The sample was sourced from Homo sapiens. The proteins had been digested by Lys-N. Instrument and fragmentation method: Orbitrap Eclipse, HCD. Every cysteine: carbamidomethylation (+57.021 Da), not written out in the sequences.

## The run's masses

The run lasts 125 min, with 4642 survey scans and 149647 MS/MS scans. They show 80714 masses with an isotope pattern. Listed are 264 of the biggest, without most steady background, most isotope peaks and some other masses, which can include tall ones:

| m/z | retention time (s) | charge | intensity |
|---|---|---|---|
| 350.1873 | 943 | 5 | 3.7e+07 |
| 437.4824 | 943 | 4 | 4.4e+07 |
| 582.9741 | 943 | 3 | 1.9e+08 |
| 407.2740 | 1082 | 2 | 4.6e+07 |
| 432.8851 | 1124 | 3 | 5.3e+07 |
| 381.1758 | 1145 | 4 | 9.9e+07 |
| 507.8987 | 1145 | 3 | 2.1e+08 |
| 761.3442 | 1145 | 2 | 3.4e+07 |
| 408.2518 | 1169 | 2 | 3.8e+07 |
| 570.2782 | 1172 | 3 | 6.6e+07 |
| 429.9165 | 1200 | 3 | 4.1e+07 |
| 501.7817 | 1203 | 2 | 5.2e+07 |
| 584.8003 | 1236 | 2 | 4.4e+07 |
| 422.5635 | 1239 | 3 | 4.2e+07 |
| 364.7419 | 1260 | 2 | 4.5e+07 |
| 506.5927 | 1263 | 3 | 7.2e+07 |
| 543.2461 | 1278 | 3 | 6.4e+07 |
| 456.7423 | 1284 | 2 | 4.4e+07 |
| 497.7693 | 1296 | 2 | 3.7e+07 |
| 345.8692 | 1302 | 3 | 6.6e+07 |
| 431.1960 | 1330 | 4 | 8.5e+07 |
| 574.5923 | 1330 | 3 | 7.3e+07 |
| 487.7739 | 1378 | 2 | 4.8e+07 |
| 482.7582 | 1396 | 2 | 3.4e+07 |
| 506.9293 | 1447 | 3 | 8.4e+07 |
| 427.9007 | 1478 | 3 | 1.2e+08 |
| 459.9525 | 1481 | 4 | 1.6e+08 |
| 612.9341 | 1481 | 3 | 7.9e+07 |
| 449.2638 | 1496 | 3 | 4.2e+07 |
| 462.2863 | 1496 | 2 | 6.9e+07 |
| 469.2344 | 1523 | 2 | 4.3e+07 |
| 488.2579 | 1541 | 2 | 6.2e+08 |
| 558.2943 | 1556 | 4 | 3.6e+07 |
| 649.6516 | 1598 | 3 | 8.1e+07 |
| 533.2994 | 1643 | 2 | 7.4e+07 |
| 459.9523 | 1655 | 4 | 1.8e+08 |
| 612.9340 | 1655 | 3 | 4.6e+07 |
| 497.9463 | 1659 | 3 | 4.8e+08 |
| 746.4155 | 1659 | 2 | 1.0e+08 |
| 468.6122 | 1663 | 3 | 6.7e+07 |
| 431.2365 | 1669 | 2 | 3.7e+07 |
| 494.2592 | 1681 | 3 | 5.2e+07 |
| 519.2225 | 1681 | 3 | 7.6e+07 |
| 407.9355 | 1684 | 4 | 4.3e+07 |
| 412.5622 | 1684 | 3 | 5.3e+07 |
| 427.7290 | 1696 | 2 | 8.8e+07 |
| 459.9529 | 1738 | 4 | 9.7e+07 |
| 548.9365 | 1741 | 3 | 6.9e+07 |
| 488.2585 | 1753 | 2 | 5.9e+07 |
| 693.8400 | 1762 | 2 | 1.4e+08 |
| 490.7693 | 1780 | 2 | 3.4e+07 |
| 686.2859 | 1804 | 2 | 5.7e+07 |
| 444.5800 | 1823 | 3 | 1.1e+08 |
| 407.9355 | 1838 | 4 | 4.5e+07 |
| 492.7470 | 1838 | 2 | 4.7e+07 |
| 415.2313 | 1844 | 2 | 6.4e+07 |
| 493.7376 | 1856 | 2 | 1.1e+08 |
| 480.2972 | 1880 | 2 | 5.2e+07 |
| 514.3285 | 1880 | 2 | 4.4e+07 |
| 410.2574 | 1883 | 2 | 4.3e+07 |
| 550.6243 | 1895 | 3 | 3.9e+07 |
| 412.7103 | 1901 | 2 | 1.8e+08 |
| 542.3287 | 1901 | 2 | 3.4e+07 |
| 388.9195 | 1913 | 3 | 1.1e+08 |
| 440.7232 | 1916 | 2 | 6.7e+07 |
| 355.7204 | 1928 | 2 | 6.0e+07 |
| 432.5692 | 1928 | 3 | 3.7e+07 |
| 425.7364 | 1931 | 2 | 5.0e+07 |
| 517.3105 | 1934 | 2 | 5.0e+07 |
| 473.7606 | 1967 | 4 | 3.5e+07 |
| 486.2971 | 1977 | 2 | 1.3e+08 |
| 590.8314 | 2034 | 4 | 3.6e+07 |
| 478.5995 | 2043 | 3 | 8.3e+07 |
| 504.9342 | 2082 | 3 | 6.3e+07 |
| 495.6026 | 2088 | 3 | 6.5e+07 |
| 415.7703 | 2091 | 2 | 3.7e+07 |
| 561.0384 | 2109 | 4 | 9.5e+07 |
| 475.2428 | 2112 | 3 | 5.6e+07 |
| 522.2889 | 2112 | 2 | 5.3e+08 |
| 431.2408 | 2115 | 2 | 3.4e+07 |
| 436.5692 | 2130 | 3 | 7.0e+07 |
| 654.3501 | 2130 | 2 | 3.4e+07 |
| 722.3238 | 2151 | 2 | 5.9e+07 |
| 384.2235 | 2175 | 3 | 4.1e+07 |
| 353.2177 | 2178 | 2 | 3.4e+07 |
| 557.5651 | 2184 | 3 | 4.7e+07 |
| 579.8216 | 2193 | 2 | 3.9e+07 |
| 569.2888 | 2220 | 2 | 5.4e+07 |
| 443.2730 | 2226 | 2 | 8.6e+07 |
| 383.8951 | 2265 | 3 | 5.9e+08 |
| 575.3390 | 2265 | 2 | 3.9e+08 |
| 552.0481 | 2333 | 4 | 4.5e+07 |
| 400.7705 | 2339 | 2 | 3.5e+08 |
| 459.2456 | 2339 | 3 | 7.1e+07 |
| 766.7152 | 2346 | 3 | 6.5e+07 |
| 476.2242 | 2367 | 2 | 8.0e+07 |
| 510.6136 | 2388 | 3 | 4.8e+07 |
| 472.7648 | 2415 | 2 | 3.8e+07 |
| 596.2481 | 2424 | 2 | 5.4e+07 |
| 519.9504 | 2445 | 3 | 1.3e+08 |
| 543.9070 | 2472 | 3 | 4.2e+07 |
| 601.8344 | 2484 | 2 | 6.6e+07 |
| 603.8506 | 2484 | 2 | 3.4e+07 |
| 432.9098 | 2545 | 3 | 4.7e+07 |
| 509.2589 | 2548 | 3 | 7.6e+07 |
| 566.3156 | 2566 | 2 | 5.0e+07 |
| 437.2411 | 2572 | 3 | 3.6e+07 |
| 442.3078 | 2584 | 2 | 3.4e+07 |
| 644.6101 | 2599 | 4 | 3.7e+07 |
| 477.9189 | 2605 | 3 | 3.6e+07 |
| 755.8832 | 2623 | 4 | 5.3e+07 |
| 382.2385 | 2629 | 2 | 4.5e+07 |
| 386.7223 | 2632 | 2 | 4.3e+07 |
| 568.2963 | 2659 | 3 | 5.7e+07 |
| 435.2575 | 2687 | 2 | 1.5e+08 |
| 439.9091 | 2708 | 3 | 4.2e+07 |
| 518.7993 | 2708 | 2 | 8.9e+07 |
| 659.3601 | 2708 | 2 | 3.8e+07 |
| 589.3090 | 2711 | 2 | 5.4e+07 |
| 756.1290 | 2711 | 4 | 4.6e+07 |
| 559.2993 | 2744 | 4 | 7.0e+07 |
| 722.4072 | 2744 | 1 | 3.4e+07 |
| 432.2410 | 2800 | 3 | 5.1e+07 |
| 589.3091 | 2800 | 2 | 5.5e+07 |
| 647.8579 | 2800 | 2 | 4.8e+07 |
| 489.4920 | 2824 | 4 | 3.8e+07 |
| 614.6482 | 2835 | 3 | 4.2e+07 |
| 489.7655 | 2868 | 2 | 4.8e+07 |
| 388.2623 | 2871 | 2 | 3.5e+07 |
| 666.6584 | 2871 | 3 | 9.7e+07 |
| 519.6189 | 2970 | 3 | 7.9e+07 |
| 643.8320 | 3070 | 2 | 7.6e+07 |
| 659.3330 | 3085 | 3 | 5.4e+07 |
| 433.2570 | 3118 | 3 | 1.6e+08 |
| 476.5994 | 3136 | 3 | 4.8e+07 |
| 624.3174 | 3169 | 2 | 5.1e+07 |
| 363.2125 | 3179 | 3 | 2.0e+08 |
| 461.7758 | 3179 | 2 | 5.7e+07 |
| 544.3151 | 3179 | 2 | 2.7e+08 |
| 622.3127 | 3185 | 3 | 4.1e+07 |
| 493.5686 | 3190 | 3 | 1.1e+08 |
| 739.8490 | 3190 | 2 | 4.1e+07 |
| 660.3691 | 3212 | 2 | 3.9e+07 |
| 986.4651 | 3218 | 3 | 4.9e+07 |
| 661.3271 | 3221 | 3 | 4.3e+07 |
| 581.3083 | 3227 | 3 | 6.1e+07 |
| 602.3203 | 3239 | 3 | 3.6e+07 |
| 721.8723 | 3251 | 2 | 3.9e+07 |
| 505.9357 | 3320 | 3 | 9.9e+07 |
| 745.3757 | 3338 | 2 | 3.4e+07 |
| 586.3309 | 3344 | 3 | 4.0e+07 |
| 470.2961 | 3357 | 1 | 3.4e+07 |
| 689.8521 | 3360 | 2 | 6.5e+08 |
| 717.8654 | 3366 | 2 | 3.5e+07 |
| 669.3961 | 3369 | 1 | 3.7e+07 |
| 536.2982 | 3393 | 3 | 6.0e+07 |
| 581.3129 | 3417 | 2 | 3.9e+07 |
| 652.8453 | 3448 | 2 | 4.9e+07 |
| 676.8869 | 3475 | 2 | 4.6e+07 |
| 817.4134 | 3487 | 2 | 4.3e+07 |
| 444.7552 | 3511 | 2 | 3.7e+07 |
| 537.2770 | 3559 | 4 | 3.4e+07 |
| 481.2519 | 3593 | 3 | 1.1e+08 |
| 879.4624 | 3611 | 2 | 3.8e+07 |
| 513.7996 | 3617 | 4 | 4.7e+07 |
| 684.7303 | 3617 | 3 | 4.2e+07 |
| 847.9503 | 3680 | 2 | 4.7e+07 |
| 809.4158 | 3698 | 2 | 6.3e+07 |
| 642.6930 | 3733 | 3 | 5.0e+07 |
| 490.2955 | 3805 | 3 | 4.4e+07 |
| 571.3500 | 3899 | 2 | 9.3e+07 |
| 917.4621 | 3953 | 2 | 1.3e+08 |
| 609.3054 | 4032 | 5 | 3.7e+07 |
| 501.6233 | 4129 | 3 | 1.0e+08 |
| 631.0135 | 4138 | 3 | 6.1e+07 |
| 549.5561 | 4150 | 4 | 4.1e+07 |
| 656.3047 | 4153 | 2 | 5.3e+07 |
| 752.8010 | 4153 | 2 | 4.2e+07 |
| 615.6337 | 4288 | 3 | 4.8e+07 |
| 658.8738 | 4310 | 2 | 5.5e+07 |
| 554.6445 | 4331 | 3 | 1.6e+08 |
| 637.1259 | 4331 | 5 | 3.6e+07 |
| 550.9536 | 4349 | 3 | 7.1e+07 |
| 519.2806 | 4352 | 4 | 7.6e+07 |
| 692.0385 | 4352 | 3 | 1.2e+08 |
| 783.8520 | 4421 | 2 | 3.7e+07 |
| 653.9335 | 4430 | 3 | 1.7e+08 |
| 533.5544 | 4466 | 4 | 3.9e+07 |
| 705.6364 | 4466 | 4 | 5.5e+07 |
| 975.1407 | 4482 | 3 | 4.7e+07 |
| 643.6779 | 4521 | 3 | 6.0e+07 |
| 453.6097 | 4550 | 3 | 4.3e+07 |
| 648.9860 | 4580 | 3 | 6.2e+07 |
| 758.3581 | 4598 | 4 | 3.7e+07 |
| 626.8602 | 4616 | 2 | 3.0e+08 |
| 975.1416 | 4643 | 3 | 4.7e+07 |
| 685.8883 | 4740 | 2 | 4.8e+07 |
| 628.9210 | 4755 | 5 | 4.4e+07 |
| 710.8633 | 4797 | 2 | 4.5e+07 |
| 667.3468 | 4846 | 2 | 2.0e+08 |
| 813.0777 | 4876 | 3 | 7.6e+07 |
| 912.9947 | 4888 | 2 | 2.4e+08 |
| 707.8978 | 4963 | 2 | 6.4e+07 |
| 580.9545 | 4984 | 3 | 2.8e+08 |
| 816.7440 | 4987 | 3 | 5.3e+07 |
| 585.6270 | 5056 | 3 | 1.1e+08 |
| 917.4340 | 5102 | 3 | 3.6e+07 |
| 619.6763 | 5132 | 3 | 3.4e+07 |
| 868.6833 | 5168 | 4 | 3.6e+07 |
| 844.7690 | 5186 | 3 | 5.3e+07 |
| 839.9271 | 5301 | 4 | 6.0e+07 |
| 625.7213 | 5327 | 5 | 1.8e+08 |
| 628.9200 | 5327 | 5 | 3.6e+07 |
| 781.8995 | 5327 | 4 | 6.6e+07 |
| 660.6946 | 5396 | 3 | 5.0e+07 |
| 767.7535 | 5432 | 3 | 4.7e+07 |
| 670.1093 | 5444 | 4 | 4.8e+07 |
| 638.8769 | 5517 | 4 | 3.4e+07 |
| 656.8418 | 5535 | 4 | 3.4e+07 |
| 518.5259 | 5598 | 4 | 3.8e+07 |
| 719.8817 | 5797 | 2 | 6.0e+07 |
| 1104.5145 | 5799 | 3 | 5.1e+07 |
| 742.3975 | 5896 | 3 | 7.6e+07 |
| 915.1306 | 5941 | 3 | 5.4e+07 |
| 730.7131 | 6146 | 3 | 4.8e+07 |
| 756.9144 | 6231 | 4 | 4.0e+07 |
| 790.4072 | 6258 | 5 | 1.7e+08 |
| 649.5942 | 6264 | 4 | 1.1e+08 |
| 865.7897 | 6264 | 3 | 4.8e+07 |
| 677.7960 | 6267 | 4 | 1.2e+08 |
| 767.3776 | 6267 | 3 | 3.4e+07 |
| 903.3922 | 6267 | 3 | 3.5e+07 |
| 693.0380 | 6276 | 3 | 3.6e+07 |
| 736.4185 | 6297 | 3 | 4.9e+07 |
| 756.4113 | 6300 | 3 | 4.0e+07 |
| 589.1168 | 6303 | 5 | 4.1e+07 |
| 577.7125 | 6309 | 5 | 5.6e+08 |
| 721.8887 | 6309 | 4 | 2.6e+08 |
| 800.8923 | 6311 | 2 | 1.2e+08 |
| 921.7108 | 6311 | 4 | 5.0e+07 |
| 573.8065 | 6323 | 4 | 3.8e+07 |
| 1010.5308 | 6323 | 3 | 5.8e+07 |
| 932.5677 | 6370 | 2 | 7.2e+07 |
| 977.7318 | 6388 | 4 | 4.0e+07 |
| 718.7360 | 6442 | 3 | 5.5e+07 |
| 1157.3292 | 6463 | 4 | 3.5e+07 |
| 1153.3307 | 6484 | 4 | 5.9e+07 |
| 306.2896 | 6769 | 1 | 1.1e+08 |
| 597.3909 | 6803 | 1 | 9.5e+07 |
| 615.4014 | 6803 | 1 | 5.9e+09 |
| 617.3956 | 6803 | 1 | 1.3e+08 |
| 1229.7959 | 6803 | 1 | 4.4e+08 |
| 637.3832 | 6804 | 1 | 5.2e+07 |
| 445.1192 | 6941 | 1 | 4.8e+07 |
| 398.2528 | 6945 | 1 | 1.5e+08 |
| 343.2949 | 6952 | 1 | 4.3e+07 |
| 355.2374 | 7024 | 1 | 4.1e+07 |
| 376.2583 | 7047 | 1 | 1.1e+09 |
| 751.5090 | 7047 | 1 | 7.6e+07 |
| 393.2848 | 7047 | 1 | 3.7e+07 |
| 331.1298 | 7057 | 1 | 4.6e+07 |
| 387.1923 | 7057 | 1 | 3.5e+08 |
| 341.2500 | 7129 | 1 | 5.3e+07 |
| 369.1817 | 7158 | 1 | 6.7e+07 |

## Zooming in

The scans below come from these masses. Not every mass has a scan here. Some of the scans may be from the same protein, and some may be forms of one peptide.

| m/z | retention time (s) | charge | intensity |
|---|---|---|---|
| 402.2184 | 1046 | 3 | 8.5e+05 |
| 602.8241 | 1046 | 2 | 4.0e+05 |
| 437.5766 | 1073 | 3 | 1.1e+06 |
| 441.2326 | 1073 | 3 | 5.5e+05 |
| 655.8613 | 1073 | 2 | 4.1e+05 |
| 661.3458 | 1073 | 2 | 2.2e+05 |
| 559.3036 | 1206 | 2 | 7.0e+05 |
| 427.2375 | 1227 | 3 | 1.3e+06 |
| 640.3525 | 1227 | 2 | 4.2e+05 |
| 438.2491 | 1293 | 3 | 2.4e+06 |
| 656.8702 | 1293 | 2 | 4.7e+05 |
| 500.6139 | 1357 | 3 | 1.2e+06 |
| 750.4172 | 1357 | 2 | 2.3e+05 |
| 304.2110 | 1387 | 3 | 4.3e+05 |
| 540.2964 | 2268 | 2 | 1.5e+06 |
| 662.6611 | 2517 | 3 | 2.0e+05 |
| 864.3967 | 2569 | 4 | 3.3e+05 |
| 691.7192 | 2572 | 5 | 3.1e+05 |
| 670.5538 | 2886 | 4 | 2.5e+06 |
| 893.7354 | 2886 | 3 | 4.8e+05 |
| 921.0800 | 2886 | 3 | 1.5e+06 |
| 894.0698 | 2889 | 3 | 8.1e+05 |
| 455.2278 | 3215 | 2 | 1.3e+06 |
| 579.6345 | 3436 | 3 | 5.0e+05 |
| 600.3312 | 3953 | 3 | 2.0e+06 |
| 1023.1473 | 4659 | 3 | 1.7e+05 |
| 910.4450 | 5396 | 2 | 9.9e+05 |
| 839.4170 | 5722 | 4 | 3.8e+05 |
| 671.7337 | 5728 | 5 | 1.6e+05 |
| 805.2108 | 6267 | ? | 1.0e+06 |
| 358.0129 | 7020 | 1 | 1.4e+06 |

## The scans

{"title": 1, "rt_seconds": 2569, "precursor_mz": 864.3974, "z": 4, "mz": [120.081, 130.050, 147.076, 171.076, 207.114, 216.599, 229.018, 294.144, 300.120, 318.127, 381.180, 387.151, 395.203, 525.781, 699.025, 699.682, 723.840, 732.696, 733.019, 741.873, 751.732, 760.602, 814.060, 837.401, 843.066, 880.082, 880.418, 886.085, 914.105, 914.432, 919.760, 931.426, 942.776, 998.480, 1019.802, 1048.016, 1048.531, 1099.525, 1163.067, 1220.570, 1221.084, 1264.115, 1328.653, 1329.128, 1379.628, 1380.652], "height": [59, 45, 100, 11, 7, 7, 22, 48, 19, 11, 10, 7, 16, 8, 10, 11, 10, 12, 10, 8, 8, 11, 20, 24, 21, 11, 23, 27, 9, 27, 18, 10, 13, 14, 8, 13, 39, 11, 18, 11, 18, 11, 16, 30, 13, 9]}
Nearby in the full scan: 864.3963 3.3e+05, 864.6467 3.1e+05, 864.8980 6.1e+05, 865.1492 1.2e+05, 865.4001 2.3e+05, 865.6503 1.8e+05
Rank 1: KEHPTTKDITGGSEERGATVTEDSETSTESFQ (fairly high)
Protein: Ankyrin-2 (ANK2, Q01484)
Matched peaks:
Imm-F: 120.081
y1-NH3: 130.050
y1: 147.076
y2: 294.144
internal SET-H2O: 300.120
internal SET: 318.127
y3: 381.180
b3: 395.203
b9++: 525.781
b20+++: 699.025
b21+++: 732.696
b23+++: 814.060
b24+++: 843.066
b25+++: 886.085
b26+++: 919.760
b19++: 998.480
b20++: 1048.016
b22++: 1163.067
b23++: 1220.570
b24++: 1264.115

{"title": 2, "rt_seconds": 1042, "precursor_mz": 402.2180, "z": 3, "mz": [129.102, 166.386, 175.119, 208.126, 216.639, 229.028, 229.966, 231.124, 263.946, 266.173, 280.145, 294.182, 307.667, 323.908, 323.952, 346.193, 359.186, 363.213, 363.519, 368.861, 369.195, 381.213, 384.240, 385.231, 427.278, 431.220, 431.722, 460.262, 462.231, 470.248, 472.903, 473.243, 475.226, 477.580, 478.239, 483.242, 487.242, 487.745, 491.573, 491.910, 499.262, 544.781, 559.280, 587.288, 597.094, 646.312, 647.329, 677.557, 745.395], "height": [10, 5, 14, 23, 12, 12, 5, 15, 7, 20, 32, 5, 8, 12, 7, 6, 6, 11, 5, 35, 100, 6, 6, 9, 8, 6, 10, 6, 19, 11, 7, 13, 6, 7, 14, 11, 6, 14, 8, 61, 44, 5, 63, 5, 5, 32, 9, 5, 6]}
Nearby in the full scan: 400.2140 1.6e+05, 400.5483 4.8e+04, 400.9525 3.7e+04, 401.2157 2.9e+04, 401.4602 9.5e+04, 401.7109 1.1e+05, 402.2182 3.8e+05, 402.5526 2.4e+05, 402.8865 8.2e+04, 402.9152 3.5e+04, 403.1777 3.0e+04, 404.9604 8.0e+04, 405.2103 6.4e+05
Rank 1: KHPPVSPGRTE (high)
Protein: Ankyrin-2 (ANK2, Q01484)
Matched peaks:
y5++: 280.145
internal PPV: 294.182
b3-NH3: 346.193
b3: 363.213
internal PPVS: 381.213
b4: 460.262
y4: 462.231
y9++: 470.248
y5: 559.280
y6: 646.312
y7: 745.395

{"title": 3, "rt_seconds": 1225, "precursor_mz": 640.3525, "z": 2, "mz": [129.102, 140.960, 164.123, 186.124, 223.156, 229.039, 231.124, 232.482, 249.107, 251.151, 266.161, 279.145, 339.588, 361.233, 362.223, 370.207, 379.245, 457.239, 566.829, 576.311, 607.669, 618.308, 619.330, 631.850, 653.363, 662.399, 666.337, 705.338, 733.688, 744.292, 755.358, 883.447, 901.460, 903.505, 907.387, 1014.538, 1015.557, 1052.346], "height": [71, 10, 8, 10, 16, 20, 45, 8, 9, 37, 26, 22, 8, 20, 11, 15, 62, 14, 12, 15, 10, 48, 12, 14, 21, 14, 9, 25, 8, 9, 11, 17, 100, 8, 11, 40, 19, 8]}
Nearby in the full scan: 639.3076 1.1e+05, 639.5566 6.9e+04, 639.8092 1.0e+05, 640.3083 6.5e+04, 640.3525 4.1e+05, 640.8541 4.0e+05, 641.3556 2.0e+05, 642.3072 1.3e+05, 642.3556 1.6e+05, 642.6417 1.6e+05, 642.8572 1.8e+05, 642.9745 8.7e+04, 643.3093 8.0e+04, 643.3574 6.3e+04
Rank 1: KHLPVSPSGKTE (high)
Protein: Ankyrin-2 (ANK2, Q01484)
Matched peaks:
internal GK: 186.124
internal HL-CO: 223.156
y2: 249.107
internal HL: 251.151
b2: 266.161
b3-H2O: 361.233
b3-NH3: 362.223
internal PSGK: 370.207
b3: 379.245
b11++: 566.829
y11++: 576.311
y6: 618.308
prec-NH3++: 631.850
b6: 662.399
y7: 705.338
y9-H2O: 883.447
y9: 901.460
b9: 903.505
y10: 1014.538

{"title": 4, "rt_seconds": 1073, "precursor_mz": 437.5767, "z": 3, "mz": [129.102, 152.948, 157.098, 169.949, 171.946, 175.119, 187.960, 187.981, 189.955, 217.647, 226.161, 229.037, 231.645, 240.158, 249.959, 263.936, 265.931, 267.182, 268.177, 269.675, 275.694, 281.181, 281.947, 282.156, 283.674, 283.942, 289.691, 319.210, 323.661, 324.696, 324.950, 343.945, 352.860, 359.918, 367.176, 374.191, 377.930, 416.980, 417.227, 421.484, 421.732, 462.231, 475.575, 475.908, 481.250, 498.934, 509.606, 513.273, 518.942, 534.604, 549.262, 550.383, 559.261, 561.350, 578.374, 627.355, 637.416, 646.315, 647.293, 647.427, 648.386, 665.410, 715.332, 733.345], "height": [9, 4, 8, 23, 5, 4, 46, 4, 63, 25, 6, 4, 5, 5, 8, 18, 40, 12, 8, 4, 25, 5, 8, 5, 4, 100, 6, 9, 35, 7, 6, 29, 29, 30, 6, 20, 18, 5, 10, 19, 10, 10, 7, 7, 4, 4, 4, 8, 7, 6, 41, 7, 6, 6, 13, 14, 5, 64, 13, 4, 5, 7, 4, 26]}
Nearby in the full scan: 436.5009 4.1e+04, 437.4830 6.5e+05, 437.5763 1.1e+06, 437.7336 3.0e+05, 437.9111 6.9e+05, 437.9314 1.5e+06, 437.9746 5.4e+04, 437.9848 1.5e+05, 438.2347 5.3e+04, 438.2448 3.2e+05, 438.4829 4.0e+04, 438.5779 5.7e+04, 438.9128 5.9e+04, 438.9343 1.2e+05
Rank 1: KRPPVSPSGRTE (fairly high)
Protein: Ankyrin-2 (ANK2, Q01484)
Matched peaks:
b4-NH3++: 231.645
b4++: 240.158
b2-NH3: 268.177
b5-NH3++: 281.181
b5++: 289.691
y6++: 323.661
b6-NH3++: 324.696
y7++: 367.176
y4: 462.231
y5: 549.262
a5: 550.383
b5-NH3: 561.350
b5: 578.374
a6: 637.416
y6: 646.315
b6-NH3: 648.386
b6: 665.410
y7-H2O: 715.332
y7: 733.345

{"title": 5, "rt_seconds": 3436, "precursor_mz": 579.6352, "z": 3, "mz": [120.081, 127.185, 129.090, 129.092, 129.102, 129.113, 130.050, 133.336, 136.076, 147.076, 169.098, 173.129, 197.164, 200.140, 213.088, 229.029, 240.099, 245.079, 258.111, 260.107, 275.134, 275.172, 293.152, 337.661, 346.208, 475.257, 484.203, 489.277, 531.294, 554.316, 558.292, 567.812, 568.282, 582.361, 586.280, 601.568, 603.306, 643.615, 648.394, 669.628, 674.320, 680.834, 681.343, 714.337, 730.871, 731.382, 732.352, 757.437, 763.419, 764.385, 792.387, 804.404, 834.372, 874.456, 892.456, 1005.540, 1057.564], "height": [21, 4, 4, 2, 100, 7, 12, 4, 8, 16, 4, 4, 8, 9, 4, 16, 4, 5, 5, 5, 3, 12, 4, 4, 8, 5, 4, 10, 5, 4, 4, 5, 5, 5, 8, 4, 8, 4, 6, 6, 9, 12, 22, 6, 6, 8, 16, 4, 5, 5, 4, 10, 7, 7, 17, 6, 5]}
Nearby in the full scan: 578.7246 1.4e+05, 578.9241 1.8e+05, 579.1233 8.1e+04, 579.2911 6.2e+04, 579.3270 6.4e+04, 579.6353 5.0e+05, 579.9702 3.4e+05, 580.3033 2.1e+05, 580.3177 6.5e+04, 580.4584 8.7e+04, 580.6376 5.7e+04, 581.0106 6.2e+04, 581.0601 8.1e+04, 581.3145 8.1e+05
Rank 1: KIKMFDELEQEAKQ (high)
Protein: Ankyrin-2 (ANK2, Q01484)
Matched peaks:
Imm-F: 120.081
y1-NH3: 130.050
y1: 147.076
y2: 275.172
y5-H2O++: 293.152
y3: 346.208
y4: 475.257
y5-NH3: 586.280
y5: 603.306
b5: 648.394
y6-H2O: 714.337
y6: 732.352
b6: 763.419
b7-H2O: 874.456
b7: 892.456
b8: 1005.540

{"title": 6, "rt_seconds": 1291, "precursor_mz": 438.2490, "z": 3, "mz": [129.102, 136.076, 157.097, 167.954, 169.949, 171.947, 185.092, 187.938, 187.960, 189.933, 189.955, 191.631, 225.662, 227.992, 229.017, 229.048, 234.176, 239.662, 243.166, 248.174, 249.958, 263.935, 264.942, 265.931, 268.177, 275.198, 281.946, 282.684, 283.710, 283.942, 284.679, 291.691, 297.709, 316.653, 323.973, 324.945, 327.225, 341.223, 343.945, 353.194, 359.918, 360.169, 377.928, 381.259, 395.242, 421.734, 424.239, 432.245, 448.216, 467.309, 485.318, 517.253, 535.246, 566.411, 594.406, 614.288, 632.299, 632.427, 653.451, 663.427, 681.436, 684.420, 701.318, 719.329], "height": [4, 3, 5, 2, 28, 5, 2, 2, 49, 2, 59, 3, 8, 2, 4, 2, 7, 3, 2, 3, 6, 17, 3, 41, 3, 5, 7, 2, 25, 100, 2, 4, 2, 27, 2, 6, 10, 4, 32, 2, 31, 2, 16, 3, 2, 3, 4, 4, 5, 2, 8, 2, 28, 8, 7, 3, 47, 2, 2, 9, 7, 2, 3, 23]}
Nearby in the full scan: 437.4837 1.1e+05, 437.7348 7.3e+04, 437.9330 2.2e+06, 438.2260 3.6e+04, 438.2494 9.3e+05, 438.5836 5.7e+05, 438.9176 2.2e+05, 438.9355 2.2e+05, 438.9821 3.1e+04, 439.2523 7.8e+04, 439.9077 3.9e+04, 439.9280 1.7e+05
Rank 1: KRLPVSPSGRTD (fairly high)
Protein: Ankyrin-2 (ANK2, Q01484)
Matched peaks:
b4-NH3++: 239.662
b4++: 248.174
b2-NH3: 268.177
b5++: 297.709
y6++: 316.653
b6++: 341.223
y7++: 360.169
b3-NH3: 381.259
prec-H2O+++: 432.245
y4: 448.216
y5: 535.246
a5: 566.411
b5: 594.406
y6-H2O: 614.288
y6: 632.299
b6-H2O: 663.427
b6: 681.436
y7-H2O: 701.318
y7: 719.329

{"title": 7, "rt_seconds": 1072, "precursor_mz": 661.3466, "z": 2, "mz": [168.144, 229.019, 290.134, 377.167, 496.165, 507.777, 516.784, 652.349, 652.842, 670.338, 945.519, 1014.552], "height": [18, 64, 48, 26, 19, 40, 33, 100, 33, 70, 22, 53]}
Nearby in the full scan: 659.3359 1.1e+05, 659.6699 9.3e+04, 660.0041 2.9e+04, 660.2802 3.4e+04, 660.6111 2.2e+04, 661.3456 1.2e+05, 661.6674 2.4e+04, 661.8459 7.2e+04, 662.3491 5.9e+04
Rank 1: KTERHPPVSPSS (fairly high)
Protein: Ankyrin-2 (ANK2, Q01484)
Matched peaks:
y3: 290.134
y4: 377.167
b9-H2O++: 507.777
b9++: 516.784
b5: 652.349
prec-NH3++: 652.842
y7: 670.338
b8: 945.519
b9-H2O: 1014.552

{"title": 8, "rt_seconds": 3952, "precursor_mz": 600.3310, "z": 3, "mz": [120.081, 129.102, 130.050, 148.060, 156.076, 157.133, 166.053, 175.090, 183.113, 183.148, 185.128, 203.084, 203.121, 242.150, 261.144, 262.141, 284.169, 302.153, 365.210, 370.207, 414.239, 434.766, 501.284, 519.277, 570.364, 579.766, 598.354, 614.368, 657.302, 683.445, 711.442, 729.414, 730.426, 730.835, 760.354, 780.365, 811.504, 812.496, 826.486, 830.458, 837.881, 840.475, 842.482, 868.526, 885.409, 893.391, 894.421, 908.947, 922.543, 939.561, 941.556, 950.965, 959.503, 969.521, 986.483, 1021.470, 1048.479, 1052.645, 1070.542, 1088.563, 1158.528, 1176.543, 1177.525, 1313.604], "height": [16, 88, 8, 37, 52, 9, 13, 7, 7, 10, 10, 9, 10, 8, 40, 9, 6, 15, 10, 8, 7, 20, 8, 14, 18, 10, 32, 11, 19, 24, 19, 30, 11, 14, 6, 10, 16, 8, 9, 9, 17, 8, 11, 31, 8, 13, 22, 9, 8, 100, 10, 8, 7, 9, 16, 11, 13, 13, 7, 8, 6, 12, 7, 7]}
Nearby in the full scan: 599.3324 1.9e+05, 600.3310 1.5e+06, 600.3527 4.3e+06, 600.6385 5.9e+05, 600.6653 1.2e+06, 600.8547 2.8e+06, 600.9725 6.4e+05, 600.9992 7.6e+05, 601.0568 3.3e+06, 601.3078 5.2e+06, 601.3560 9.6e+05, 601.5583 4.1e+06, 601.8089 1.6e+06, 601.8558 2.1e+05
Rank 1: KATSPLIEETPIGSIKD (fairly high)
Protein: Ankyrin-2 (ANK2, Q01484)
Matched peaks:
b2-NH3: 183.113
y2: 262.141
y7++: 365.210
b4-H2O: 370.207
y5: 519.277
a6: 570.364
b6: 598.354
a7: 683.445
b7: 711.442
y7: 729.414
y8: 830.458
b8: 840.475
y9: 959.503
b9: 969.521
y10-H2O: 1070.542
Likely also present: KAMVALIDVFHQYSGREGDKH [z=4] - y1 156.076, y2 284.169, b5 501.284, b6 614.368, b8 842.482, y9 1048.479, y10 1176.543, y11 1313.604

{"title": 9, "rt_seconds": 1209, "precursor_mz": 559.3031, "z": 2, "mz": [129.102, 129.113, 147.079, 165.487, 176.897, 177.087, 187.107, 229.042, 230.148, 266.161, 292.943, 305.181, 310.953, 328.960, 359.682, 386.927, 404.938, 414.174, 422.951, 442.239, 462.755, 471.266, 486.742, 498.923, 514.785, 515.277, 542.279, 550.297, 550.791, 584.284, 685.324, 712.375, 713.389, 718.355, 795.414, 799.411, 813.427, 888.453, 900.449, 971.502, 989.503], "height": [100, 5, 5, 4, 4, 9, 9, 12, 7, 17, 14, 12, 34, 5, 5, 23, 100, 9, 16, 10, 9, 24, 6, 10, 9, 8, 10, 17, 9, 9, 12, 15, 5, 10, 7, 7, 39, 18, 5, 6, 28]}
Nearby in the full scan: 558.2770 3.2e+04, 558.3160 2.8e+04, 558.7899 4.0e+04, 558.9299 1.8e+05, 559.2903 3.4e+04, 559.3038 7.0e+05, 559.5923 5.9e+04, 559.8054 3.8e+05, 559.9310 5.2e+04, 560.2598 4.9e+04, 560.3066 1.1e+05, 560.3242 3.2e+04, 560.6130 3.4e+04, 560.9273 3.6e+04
Rank 1: KTGLFEHKSA (high)
Protein: Ankyrin-2 (ANK2, Q01484)
Matched peaks:
y2: 177.087
b2: 230.148
y3: 305.181
y6++: 359.682
internal FEH: 414.174
y4: 442.239
b8-NH3++: 462.755
b8++: 471.266
y9-NH3++: 486.742
b9++: 514.785
prec-H2O++: 550.297
prec-NH3++: 550.791
y6: 718.355
b7-H2O: 795.414
b7: 813.427
y8: 888.453
y9-H2O: 971.502
y9: 989.503

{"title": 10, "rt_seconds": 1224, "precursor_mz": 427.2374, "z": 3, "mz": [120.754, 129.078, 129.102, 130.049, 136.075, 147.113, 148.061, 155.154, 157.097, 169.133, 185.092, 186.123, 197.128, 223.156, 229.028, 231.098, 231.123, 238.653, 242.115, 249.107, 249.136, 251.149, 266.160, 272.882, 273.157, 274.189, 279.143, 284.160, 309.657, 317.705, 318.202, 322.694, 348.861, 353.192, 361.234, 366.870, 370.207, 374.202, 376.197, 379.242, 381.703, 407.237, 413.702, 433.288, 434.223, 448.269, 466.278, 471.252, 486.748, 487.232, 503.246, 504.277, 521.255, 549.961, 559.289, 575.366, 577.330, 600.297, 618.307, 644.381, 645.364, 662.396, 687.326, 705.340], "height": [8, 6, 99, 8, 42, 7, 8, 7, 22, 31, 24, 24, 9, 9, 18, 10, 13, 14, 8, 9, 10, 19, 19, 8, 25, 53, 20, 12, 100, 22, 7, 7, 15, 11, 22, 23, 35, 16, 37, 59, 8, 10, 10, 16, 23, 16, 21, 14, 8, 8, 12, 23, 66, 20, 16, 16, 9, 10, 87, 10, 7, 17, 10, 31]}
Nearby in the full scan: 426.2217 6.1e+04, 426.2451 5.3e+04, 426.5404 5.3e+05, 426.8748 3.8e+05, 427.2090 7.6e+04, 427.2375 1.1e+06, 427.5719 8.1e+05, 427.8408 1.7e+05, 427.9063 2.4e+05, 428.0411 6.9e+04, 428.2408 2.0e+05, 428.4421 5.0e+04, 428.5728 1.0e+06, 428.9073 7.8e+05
The same neutral mass as scan 3, in a different charge state and at about the same time. Recurring here: that scan's b2, b3, b6, y2, y6 and y7.
Rank 1: KHLPVSPSGKTE (high)
Protein: Ankyrin-2 (ANK2, Q01484)
Matched peaks:
y1-H2O: 130.049
y1: 148.061
internal SP-CO: 157.097
internal PV-CO: 169.133
internal SP: 185.092
internal GK: 186.123
internal PV: 197.128
internal HL-CO: 223.156
y2-H2O: 231.098
b4++: 238.653
internal PSG: 242.115
y2: 249.107
b2-NH3: 249.136
internal HL: 251.149
b2: 266.160
internal SGK: 273.157
internal PVS: 284.160
y6++: 309.657
b6-H2O++: 322.694
b3-H2O: 361.234
internal PSGK: 370.207
internal SGKT: 374.202
b3: 379.242
y4: 434.223
internal PSGKT: 471.252
y5-H2O: 503.246
y5: 521.255
b5: 575.366
y6-H2O: 600.297
y6: 618.307
b6-H2O: 644.381
b6-NH3: 645.364
b6: 662.396
y7-H2O: 687.326
y7: 705.340

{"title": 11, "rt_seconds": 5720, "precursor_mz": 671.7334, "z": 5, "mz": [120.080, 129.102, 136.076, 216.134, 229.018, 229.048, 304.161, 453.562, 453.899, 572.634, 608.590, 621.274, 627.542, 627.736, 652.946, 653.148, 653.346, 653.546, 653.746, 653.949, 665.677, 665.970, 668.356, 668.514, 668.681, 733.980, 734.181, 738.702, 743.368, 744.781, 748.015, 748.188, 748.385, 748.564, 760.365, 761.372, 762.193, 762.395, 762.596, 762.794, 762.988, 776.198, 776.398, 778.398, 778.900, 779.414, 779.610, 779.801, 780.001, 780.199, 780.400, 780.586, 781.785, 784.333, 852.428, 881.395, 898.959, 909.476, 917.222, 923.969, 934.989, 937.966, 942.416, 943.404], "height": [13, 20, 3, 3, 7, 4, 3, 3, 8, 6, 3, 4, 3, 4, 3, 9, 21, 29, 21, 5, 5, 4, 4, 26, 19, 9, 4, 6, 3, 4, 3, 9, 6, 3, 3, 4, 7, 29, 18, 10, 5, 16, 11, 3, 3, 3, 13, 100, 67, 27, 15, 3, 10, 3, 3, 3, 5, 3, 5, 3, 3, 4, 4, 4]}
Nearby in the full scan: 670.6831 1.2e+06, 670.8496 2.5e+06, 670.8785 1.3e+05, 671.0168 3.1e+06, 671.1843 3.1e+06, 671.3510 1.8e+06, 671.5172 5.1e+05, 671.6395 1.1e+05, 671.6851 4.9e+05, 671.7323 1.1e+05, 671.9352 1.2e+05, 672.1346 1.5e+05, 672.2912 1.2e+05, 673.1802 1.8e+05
Rank 1: KYQVFFFGTHETAFLGPKDLFPYEESKE (fairly high)
Protein: Hepatoma-derived growth factor (HDGF, P51858)
Matched peaks:
Imm-F: 120.080
Imm-Y: 136.076
y5: 621.274
b19+++: 738.702
b12++: 743.368
y13-NH3++: 761.372
b20+++: 776.398
y6: 784.333
b14++: 852.428
y7: 881.395

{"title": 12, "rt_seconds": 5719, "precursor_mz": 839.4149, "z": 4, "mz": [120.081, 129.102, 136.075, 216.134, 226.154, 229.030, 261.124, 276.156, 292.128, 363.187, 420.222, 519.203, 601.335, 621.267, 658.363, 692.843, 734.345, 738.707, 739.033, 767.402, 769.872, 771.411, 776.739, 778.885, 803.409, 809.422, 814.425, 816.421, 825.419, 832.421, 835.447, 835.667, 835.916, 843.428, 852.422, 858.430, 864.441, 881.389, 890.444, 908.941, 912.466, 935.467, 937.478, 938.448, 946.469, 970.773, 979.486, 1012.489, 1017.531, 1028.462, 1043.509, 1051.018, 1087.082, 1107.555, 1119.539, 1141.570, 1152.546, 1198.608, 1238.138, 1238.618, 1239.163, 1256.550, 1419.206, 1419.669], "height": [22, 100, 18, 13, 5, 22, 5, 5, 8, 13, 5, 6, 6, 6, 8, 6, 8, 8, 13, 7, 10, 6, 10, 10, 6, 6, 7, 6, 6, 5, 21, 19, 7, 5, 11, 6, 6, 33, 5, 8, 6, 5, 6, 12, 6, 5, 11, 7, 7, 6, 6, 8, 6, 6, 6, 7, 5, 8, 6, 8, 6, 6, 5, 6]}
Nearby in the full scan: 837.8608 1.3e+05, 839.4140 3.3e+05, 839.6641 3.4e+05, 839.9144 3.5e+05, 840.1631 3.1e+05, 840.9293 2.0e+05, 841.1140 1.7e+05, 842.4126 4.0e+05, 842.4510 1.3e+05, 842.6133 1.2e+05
The same neutral mass as scan 11, at another charge and at about the same time. Recurring here: that scan's b14++, b19+++, y5 and y7.
Rank 1: KYQVFFFGTHETAFLGPKDLFPYEESKE (high)
Protein: Hepatoma-derived growth factor (HDGF, P51858)
Matched peaks:
Imm-F: 120.081
Imm-Y: 136.075
y2: 276.156
y3: 363.187
b3: 420.222
internal PKDLF: 601.335
y5: 621.267
b11++: 692.843
b12-H2O++: 734.345
b19+++: 738.707
y13++: 769.872
b13++: 778.885
b21+++: 825.419
b14++: 852.422
y7: 881.389
b15++: 908.941
y16++: 935.467
b16++: 937.478
b8: 1017.531
y8: 1028.462
b19++: 1107.555
b10-NH3: 1238.618
y10: 1256.550

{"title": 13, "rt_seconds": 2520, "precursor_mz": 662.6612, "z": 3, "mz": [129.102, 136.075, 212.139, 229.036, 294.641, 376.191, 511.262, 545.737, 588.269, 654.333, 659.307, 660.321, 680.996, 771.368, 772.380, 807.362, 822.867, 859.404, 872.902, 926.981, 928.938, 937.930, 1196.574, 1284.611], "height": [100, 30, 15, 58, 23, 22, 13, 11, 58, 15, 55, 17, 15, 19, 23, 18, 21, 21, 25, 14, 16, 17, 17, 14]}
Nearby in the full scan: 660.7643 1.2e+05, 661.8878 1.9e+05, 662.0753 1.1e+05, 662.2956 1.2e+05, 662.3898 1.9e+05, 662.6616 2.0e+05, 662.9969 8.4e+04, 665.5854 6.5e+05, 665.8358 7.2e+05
Rank 1: KTVAPQGQDMASIAPDNRS (low)
Protein: Ankyrin-2 (ANK2, Q01484), if the peptide is right
Matched peaks:
b2-H2O: 212.139
y5++: 294.641
y3: 376.191
y5: 588.269
y6: 659.307
b12-H2O: 1196.574

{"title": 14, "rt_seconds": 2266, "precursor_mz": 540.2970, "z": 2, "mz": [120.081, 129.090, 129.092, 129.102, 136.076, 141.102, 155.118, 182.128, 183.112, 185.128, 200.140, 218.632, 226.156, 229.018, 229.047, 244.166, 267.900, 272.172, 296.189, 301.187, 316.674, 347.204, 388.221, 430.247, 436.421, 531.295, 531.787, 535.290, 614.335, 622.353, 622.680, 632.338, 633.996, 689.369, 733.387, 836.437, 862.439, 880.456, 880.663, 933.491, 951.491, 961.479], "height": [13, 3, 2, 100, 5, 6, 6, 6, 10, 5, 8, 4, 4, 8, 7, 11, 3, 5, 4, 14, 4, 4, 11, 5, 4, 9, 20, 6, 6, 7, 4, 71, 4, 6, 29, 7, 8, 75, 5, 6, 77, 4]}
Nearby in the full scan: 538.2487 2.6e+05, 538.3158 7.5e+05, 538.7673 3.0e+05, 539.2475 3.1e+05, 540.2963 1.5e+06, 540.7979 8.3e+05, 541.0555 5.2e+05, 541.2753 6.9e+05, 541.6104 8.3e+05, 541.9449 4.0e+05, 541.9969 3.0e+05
Rank 1: KAFTPFSGPK (high)
Protein: Xaa-Pro dipeptidase (PEPD, P12955)
Matched peaks:
Imm-F: 120.081
y1-H2O: 129.102
b2-H2O: 182.128
b2-NH3: 183.112
b2: 200.140
y2-H2O: 226.156
y2: 244.166
y3: 301.187
y6++: 316.674
b3: 347.204
y4: 388.221
b4-H2O: 430.247
prec-H2O++: 531.295
prec-NH3++: 531.787
y5: 535.290
y6-H2O: 614.335
y6: 632.338
y7: 733.387
b8: 836.437
y8-H2O: 862.439
y8: 880.456
b9: 933.491
y9: 951.491

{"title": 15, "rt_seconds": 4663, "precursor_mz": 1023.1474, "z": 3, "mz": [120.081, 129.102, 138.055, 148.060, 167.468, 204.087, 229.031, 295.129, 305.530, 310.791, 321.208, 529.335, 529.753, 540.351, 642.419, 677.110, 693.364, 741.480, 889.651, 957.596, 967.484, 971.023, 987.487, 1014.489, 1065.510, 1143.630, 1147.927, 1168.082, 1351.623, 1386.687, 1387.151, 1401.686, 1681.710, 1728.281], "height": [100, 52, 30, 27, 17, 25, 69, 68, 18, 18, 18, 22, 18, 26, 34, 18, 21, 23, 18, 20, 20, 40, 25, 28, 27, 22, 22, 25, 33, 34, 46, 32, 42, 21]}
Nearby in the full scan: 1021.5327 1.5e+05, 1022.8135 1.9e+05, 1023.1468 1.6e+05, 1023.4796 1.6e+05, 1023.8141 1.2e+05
Rank 1: KTSLVIVESADNQPETCERLDEDAAFE as its M+1 isotope (medium); else KTSLVIVESADN(deam)QPETCERLDEDAAFE (very low)
The extra dalton could be deamidation or an isotope peak.
Protein: Ankyrin-2 (ANK2, Q01484)
Matched peaks (top candidate):
Imm-F: 120.081
y1: 148.060
y2: 295.129
b5: 529.335
b6: 642.419
b13++: 693.364
b7: 741.480
b11: 1143.630
y14: 1681.710

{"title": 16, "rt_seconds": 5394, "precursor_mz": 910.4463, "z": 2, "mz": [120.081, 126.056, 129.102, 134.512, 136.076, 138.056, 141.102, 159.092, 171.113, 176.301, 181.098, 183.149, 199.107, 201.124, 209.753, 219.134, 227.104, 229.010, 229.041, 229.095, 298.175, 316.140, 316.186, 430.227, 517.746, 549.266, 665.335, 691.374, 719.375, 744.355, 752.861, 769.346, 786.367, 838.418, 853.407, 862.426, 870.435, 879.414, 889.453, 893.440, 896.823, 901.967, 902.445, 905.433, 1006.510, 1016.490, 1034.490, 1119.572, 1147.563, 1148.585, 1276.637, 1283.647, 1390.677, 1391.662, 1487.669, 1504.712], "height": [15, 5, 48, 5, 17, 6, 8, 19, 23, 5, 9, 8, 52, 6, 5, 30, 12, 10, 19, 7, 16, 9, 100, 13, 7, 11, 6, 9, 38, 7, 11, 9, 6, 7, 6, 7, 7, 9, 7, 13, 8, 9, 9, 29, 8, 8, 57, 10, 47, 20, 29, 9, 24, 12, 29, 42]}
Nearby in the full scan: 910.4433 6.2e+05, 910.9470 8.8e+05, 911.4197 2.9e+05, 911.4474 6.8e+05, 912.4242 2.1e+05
Rank 1: KGFSEGLWEIENNPTV (high)
Protein: Hepatoma-derived growth factor (HDGF, P51858)
Matched peaks:
Imm-F: 120.081
Imm-W: 159.092
internal GL: 171.113
internal PT-H2O: 181.098
internal PT: 199.107
y2-H2O: 201.124
y2: 219.134
internal NN: 229.095
y3-H2O: 298.175
y3: 316.186
y4: 430.227
b9++: 517.746
b5: 549.266
a7: 691.374
b7: 719.375
b13-NH3++: 744.355
b13++: 752.861
b9-H2O: 1016.490
b9: 1034.490
b10: 1147.563
b11: 1276.637
b12: 1390.677
b13-NH3: 1487.669
b13: 1504.712

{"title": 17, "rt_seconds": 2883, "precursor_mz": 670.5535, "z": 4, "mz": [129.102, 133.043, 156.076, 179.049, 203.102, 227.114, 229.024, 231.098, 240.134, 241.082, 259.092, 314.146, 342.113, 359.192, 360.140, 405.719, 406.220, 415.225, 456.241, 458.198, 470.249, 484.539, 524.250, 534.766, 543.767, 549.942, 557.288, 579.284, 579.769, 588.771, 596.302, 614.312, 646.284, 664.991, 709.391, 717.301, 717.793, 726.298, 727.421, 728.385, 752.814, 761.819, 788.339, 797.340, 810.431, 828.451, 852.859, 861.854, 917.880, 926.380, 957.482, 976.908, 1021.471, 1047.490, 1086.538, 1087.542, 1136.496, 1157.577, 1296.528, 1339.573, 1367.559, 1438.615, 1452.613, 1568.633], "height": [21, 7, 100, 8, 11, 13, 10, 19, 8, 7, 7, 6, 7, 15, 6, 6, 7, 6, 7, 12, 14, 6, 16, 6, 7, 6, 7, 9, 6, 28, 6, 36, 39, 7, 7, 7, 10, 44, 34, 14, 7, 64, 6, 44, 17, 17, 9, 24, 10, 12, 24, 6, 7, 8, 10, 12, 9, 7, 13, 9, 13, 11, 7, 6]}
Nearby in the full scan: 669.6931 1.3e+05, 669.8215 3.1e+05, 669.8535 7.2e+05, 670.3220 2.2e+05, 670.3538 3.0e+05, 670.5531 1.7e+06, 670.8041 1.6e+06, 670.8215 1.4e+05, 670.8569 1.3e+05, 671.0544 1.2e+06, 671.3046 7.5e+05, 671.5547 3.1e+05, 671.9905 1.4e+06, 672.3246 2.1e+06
Rank 1: KETPTGLTEEAACDEGQRTFGSSAH (high)
Protein: Ankyrin-2 (ANK2, Q01484)
Matched peaks:
Imm-C(cam): 133.043
y1: 156.076
internal ET-CO: 203.102
y2: 227.114
internal ET: 231.098
b2-H2O: 240.134
internal EE-H2O: 241.082
internal EE: 259.092
y3: 314.146
b3: 359.192
internal TEE: 360.140
b8-H2O++: 405.719
b8-NH3++: 406.220
b4: 456.241
y5: 458.198
b9-H2O++: 470.249
y13+++: 484.539
y10++: 524.250
b10-H2O++: 534.766
b10++: 543.767
b5: 557.288
b11++: 579.284
y11-H2O++: 579.769
y11++: 588.771
b6-H2O: 596.302
b6: 614.312
y12++: 646.284
b7-H2O: 709.391
y13-H2O++: 717.301
y13-NH3++: 717.793
y13++: 726.298
y14-H2O++: 752.814
y14++: 761.819
y15-H2O++: 788.339
y15++: 797.340
b8-H2O: 810.431
b8: 828.451
y16-H2O++: 852.859
y16++: 861.854
y17-NH3++: 917.880
y17++: 926.380
b9: 957.482
y18++: 976.908
y10: 1047.490
b10: 1086.538
b10 isotope: 1087.542
b11: 1157.577

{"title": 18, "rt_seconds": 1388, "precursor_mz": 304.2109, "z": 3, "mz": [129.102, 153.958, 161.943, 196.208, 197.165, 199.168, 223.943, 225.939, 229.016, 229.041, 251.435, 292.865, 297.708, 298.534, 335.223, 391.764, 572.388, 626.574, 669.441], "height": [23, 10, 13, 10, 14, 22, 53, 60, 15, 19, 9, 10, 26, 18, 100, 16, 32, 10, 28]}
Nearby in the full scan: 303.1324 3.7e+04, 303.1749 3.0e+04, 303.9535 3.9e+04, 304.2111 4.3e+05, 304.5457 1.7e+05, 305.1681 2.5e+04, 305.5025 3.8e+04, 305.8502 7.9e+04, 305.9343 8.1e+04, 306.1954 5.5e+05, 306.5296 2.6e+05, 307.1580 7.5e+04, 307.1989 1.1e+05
Rank 1: KLPIRVKG (fairly high)
Protein: Ankyrin-2 (ANK2, Q01484)
Matched peaks:
prec-NH3+++: 298.534
y6++: 335.223
y7++: 391.764
y5: 572.388
y6: 669.441

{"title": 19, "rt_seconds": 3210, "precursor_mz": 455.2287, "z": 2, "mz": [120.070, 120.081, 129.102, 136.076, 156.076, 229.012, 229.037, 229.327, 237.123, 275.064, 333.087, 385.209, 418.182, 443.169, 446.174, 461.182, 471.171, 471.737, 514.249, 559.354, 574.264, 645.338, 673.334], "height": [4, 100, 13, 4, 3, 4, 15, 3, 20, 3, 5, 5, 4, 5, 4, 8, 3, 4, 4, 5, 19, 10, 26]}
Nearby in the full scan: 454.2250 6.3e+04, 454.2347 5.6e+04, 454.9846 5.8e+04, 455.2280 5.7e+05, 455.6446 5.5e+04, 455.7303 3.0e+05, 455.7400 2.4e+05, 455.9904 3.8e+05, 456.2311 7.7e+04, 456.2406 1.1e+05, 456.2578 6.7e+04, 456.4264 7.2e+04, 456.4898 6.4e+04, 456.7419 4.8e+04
Rank 1: KCGDLVFA (fairly high)
Protein: Hepatoma-derived growth factor (HDGF, P51858)
Matched peaks:
Imm-F: 120.081
y2: 237.123
internal CGD: 333.087
internal GDLV: 385.209
b4-H2O: 443.169
b4: 461.182
b5: 574.264
a6: 645.338
b6: 673.334

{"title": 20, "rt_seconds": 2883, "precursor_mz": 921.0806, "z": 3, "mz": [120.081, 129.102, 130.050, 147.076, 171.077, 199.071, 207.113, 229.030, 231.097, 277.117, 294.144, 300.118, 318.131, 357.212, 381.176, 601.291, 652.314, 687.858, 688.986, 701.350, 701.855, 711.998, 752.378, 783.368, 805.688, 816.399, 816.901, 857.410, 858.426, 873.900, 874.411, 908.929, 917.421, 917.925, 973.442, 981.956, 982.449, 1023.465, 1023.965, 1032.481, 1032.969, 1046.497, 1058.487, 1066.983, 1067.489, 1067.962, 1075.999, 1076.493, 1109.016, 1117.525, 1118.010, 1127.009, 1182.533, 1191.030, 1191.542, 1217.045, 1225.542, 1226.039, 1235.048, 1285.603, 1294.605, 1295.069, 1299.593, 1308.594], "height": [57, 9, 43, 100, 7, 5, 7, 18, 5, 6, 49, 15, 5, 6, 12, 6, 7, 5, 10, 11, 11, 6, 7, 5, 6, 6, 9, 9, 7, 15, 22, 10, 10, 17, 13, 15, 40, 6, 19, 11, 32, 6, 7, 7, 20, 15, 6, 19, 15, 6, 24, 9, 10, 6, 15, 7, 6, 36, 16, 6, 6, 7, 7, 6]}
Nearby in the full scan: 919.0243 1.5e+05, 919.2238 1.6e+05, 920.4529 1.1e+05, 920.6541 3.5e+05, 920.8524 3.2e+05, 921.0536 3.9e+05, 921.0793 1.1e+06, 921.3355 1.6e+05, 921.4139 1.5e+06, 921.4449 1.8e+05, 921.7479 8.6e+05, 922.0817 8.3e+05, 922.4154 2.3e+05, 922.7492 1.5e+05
Relative to scan 1, the neutral mass is about 693.34 Da lighter. Shared peaks include scan 1's y1, y2 and y3. Shifted by that mass, divided by the ion's charge: that scan's b20++ to 701.350 (b14++ here), b22++ to 816.399 (b16++ here), b23++ to 873.900 (b17++ here).
Rank 1: KDITGGSEERGATVTEDSETSTESFQ (fairly high)
Protein: Ankyrin-2 (ANK2, Q01484)
Matched peaks:
Imm-F: 120.081
y1-NH3: 130.050
y1: 147.076
internal TE: 231.097
y2-NH3: 277.117
y2: 294.144
internal SET-H2O: 300.118
internal SET: 318.131
b3: 357.212
y3: 381.176
b12++: 601.291
b14++: 701.350
b14++ isotope: 701.855
b16++: 816.399
b16++ isotope: 816.901
b17++: 873.900
b9: 917.421
b19-NH3++: 973.442
b19++: 981.956
b20-H2O++: 1023.465
b20-NH3++: 1023.965
b20++: 1032.481
b21-H2O++: 1066.983
b21++: 1075.999
b22-NH3++: 1118.010
b23++: 1191.030
b24-H2O++: 1225.542
b24-NH3++: 1226.039
b13-NH3: 1285.603

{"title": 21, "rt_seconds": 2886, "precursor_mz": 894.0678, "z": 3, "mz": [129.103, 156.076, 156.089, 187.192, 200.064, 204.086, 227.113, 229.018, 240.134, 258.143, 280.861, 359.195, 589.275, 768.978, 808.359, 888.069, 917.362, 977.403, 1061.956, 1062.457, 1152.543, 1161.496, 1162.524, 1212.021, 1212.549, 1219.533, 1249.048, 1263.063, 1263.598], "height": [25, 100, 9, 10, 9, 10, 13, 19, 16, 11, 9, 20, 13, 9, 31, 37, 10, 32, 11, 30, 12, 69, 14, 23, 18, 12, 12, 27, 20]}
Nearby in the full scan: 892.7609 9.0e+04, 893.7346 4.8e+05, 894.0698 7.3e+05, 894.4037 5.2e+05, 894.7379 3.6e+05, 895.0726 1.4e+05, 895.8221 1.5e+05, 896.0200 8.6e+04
Relative to scan 17, this peptide measures about 1.00 Da heavier. The peaks in common include scan 17's b3, y1 and y2. Shifted by that mass, divided by the ion's charge: scan 17's y11++ to 589.275, y18++ to 977.403.
Rank 1: KETPTGLTEEAACDEGQ(deam)RTFGSSAH (medium)
Protein: Ankyrin-2 (ANK2, Q01484), if the peptide is right
Matched peaks:
y1: 156.076
y2: 227.113
b2-H2O: 240.134
b2: 258.143
b3: 359.195
y11++: 589.275
b15-NH3++: 808.359
prec-H2O+++: 888.069
y18++: 977.403
y20++: 1062.457
y22++: 1161.496
y23++: 1212.021
b24++: 1263.063

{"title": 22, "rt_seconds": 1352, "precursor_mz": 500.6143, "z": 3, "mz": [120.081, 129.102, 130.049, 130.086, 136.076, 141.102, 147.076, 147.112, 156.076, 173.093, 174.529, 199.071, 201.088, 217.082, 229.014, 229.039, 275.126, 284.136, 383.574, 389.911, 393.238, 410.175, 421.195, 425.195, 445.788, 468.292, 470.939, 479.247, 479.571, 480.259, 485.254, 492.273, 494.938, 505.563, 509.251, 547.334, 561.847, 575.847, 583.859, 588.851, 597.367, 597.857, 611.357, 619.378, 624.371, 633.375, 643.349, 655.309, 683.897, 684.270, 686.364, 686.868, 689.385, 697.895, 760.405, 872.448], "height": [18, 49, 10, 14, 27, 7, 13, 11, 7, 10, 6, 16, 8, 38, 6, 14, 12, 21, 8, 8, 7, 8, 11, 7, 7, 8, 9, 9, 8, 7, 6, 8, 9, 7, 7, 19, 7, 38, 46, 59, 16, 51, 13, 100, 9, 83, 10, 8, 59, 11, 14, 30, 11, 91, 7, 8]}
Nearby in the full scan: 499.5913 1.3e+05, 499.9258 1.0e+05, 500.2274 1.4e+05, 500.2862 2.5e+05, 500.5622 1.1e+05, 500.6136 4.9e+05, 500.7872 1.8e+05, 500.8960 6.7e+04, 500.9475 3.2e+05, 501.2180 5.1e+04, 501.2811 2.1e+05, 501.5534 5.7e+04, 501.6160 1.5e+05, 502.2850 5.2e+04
Rank 1: KRGQRLPVTGTAES (fairly high)
Protein: Ankyrin-2 (ANK2, Q01484)
Matched peaks:
y2-H2O: 217.082
b8++: 468.292
prec-NH3+++: 494.938
b10++: 547.334
b11-H2O++: 588.851
b11++: 597.857
b12-H2O++: 624.371
b12++: 633.375
y13++: 686.364
b13-NH3++: 689.385
b13++: 697.895

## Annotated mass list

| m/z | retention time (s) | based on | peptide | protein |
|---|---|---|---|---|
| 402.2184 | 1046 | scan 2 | KHPPVSPGRTE | ANK2 |
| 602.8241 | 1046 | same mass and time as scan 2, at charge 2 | KHPPVSPGRTE | ANK2 |
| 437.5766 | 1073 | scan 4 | KRPPVSPSGRTE | ANK2 |
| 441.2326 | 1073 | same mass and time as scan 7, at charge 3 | KTERHPPVSPSS | ANK2 |
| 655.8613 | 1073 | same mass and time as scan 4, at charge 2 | KRPPVSPSGRTE | ANK2 |
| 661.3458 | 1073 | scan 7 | KTERHPPVSPSS | ANK2 |
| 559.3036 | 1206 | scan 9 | KTGLFEHKSA | ANK2 |
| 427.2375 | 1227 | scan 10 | KHLPVSPSGKTE | ANK2 |
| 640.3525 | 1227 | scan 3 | KHLPVSPSGKTE | ANK2 |
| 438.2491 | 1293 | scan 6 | KRLPVSPSGRTD | ANK2 |
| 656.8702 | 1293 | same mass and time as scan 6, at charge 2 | KRLPVSPSGRTD | ANK2 |
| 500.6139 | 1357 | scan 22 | KRGQRLPVTGTAES | ANK2 |
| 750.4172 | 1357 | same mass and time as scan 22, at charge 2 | KRGQRLPVTGTAES | ANK2 |
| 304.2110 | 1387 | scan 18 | KLPIRVKG | ANK2 |
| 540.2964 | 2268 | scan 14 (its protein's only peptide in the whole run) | KAFTPFSGPK | PEPD (rests on one peptide) |
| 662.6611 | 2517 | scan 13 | KTVAPQGQDMASIAPDNRS (uncertain) | ANK2, if the peptide is right |
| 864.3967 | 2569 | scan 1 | KEHPTTKDITGGSEERGATVTEDSETSTESFQ | ANK2 |
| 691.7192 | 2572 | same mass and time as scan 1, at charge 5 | KEHPTTKDITGGSEERGATVTEDSETSTESFQ | ANK2 |
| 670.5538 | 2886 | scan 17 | KETPTGLTEEAACDEGQRTFGSSAH | ANK2 |
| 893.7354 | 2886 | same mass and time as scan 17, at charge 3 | KETPTGLTEEAACDEGQRTFGSSAH | ANK2 |
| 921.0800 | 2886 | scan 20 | KDITGGSEERGATVTEDSETSTESFQ | ANK2 |
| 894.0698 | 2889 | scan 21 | KETPTGLTEEAACDEGQ(deam)RTFGSSAH (uncertain) | ANK2, if the peptide is right |
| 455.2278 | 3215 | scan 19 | KCGDLVFA | HDGF |
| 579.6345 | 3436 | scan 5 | KIKMFDELEQEAKQ | ANK2 |
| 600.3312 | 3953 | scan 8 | KATSPLIEETPIGSIKD | ANK2 |
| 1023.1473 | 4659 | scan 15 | KTSLVIVESADNQPETCERLDEDAAFE as its M+1 isotope (uncertain) | ANK2 |
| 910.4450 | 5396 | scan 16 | KGFSEGLWEIENNPTV | HDGF |
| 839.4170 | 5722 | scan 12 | KYQVFFFGTHETAFLGPKDLFPYEESKE | HDGF |
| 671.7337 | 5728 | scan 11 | KYQVFFFGTHETAFLGPKDLFPYEESKE | HDGF |
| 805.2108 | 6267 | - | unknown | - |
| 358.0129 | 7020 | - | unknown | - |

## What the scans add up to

- Scans 1, 2, 3, 4, 5, 6, 7, 8, 9, 10, 15, 17, 18, 20 and 22: 14 peptides of Ankyrin-2 (ANK2, Q01484). These scans cover residues 1752-1768, 1786-1793, 1838-1849, 1912-1946, 1959-1970, 2007-2016, 2051-2064, 2277-2308, 2337-2361, 2594-2607 and 3843-3869 of its 3957 residues. Scans 13 and 21 may belong here too.
- Scans 11, 12, 16 and 19: 3 peptides of Hepatoma-derived growth factor (HDGF, P51858). These scans cover residues 11-18, 44-71 and 80-95 of its 240 residues.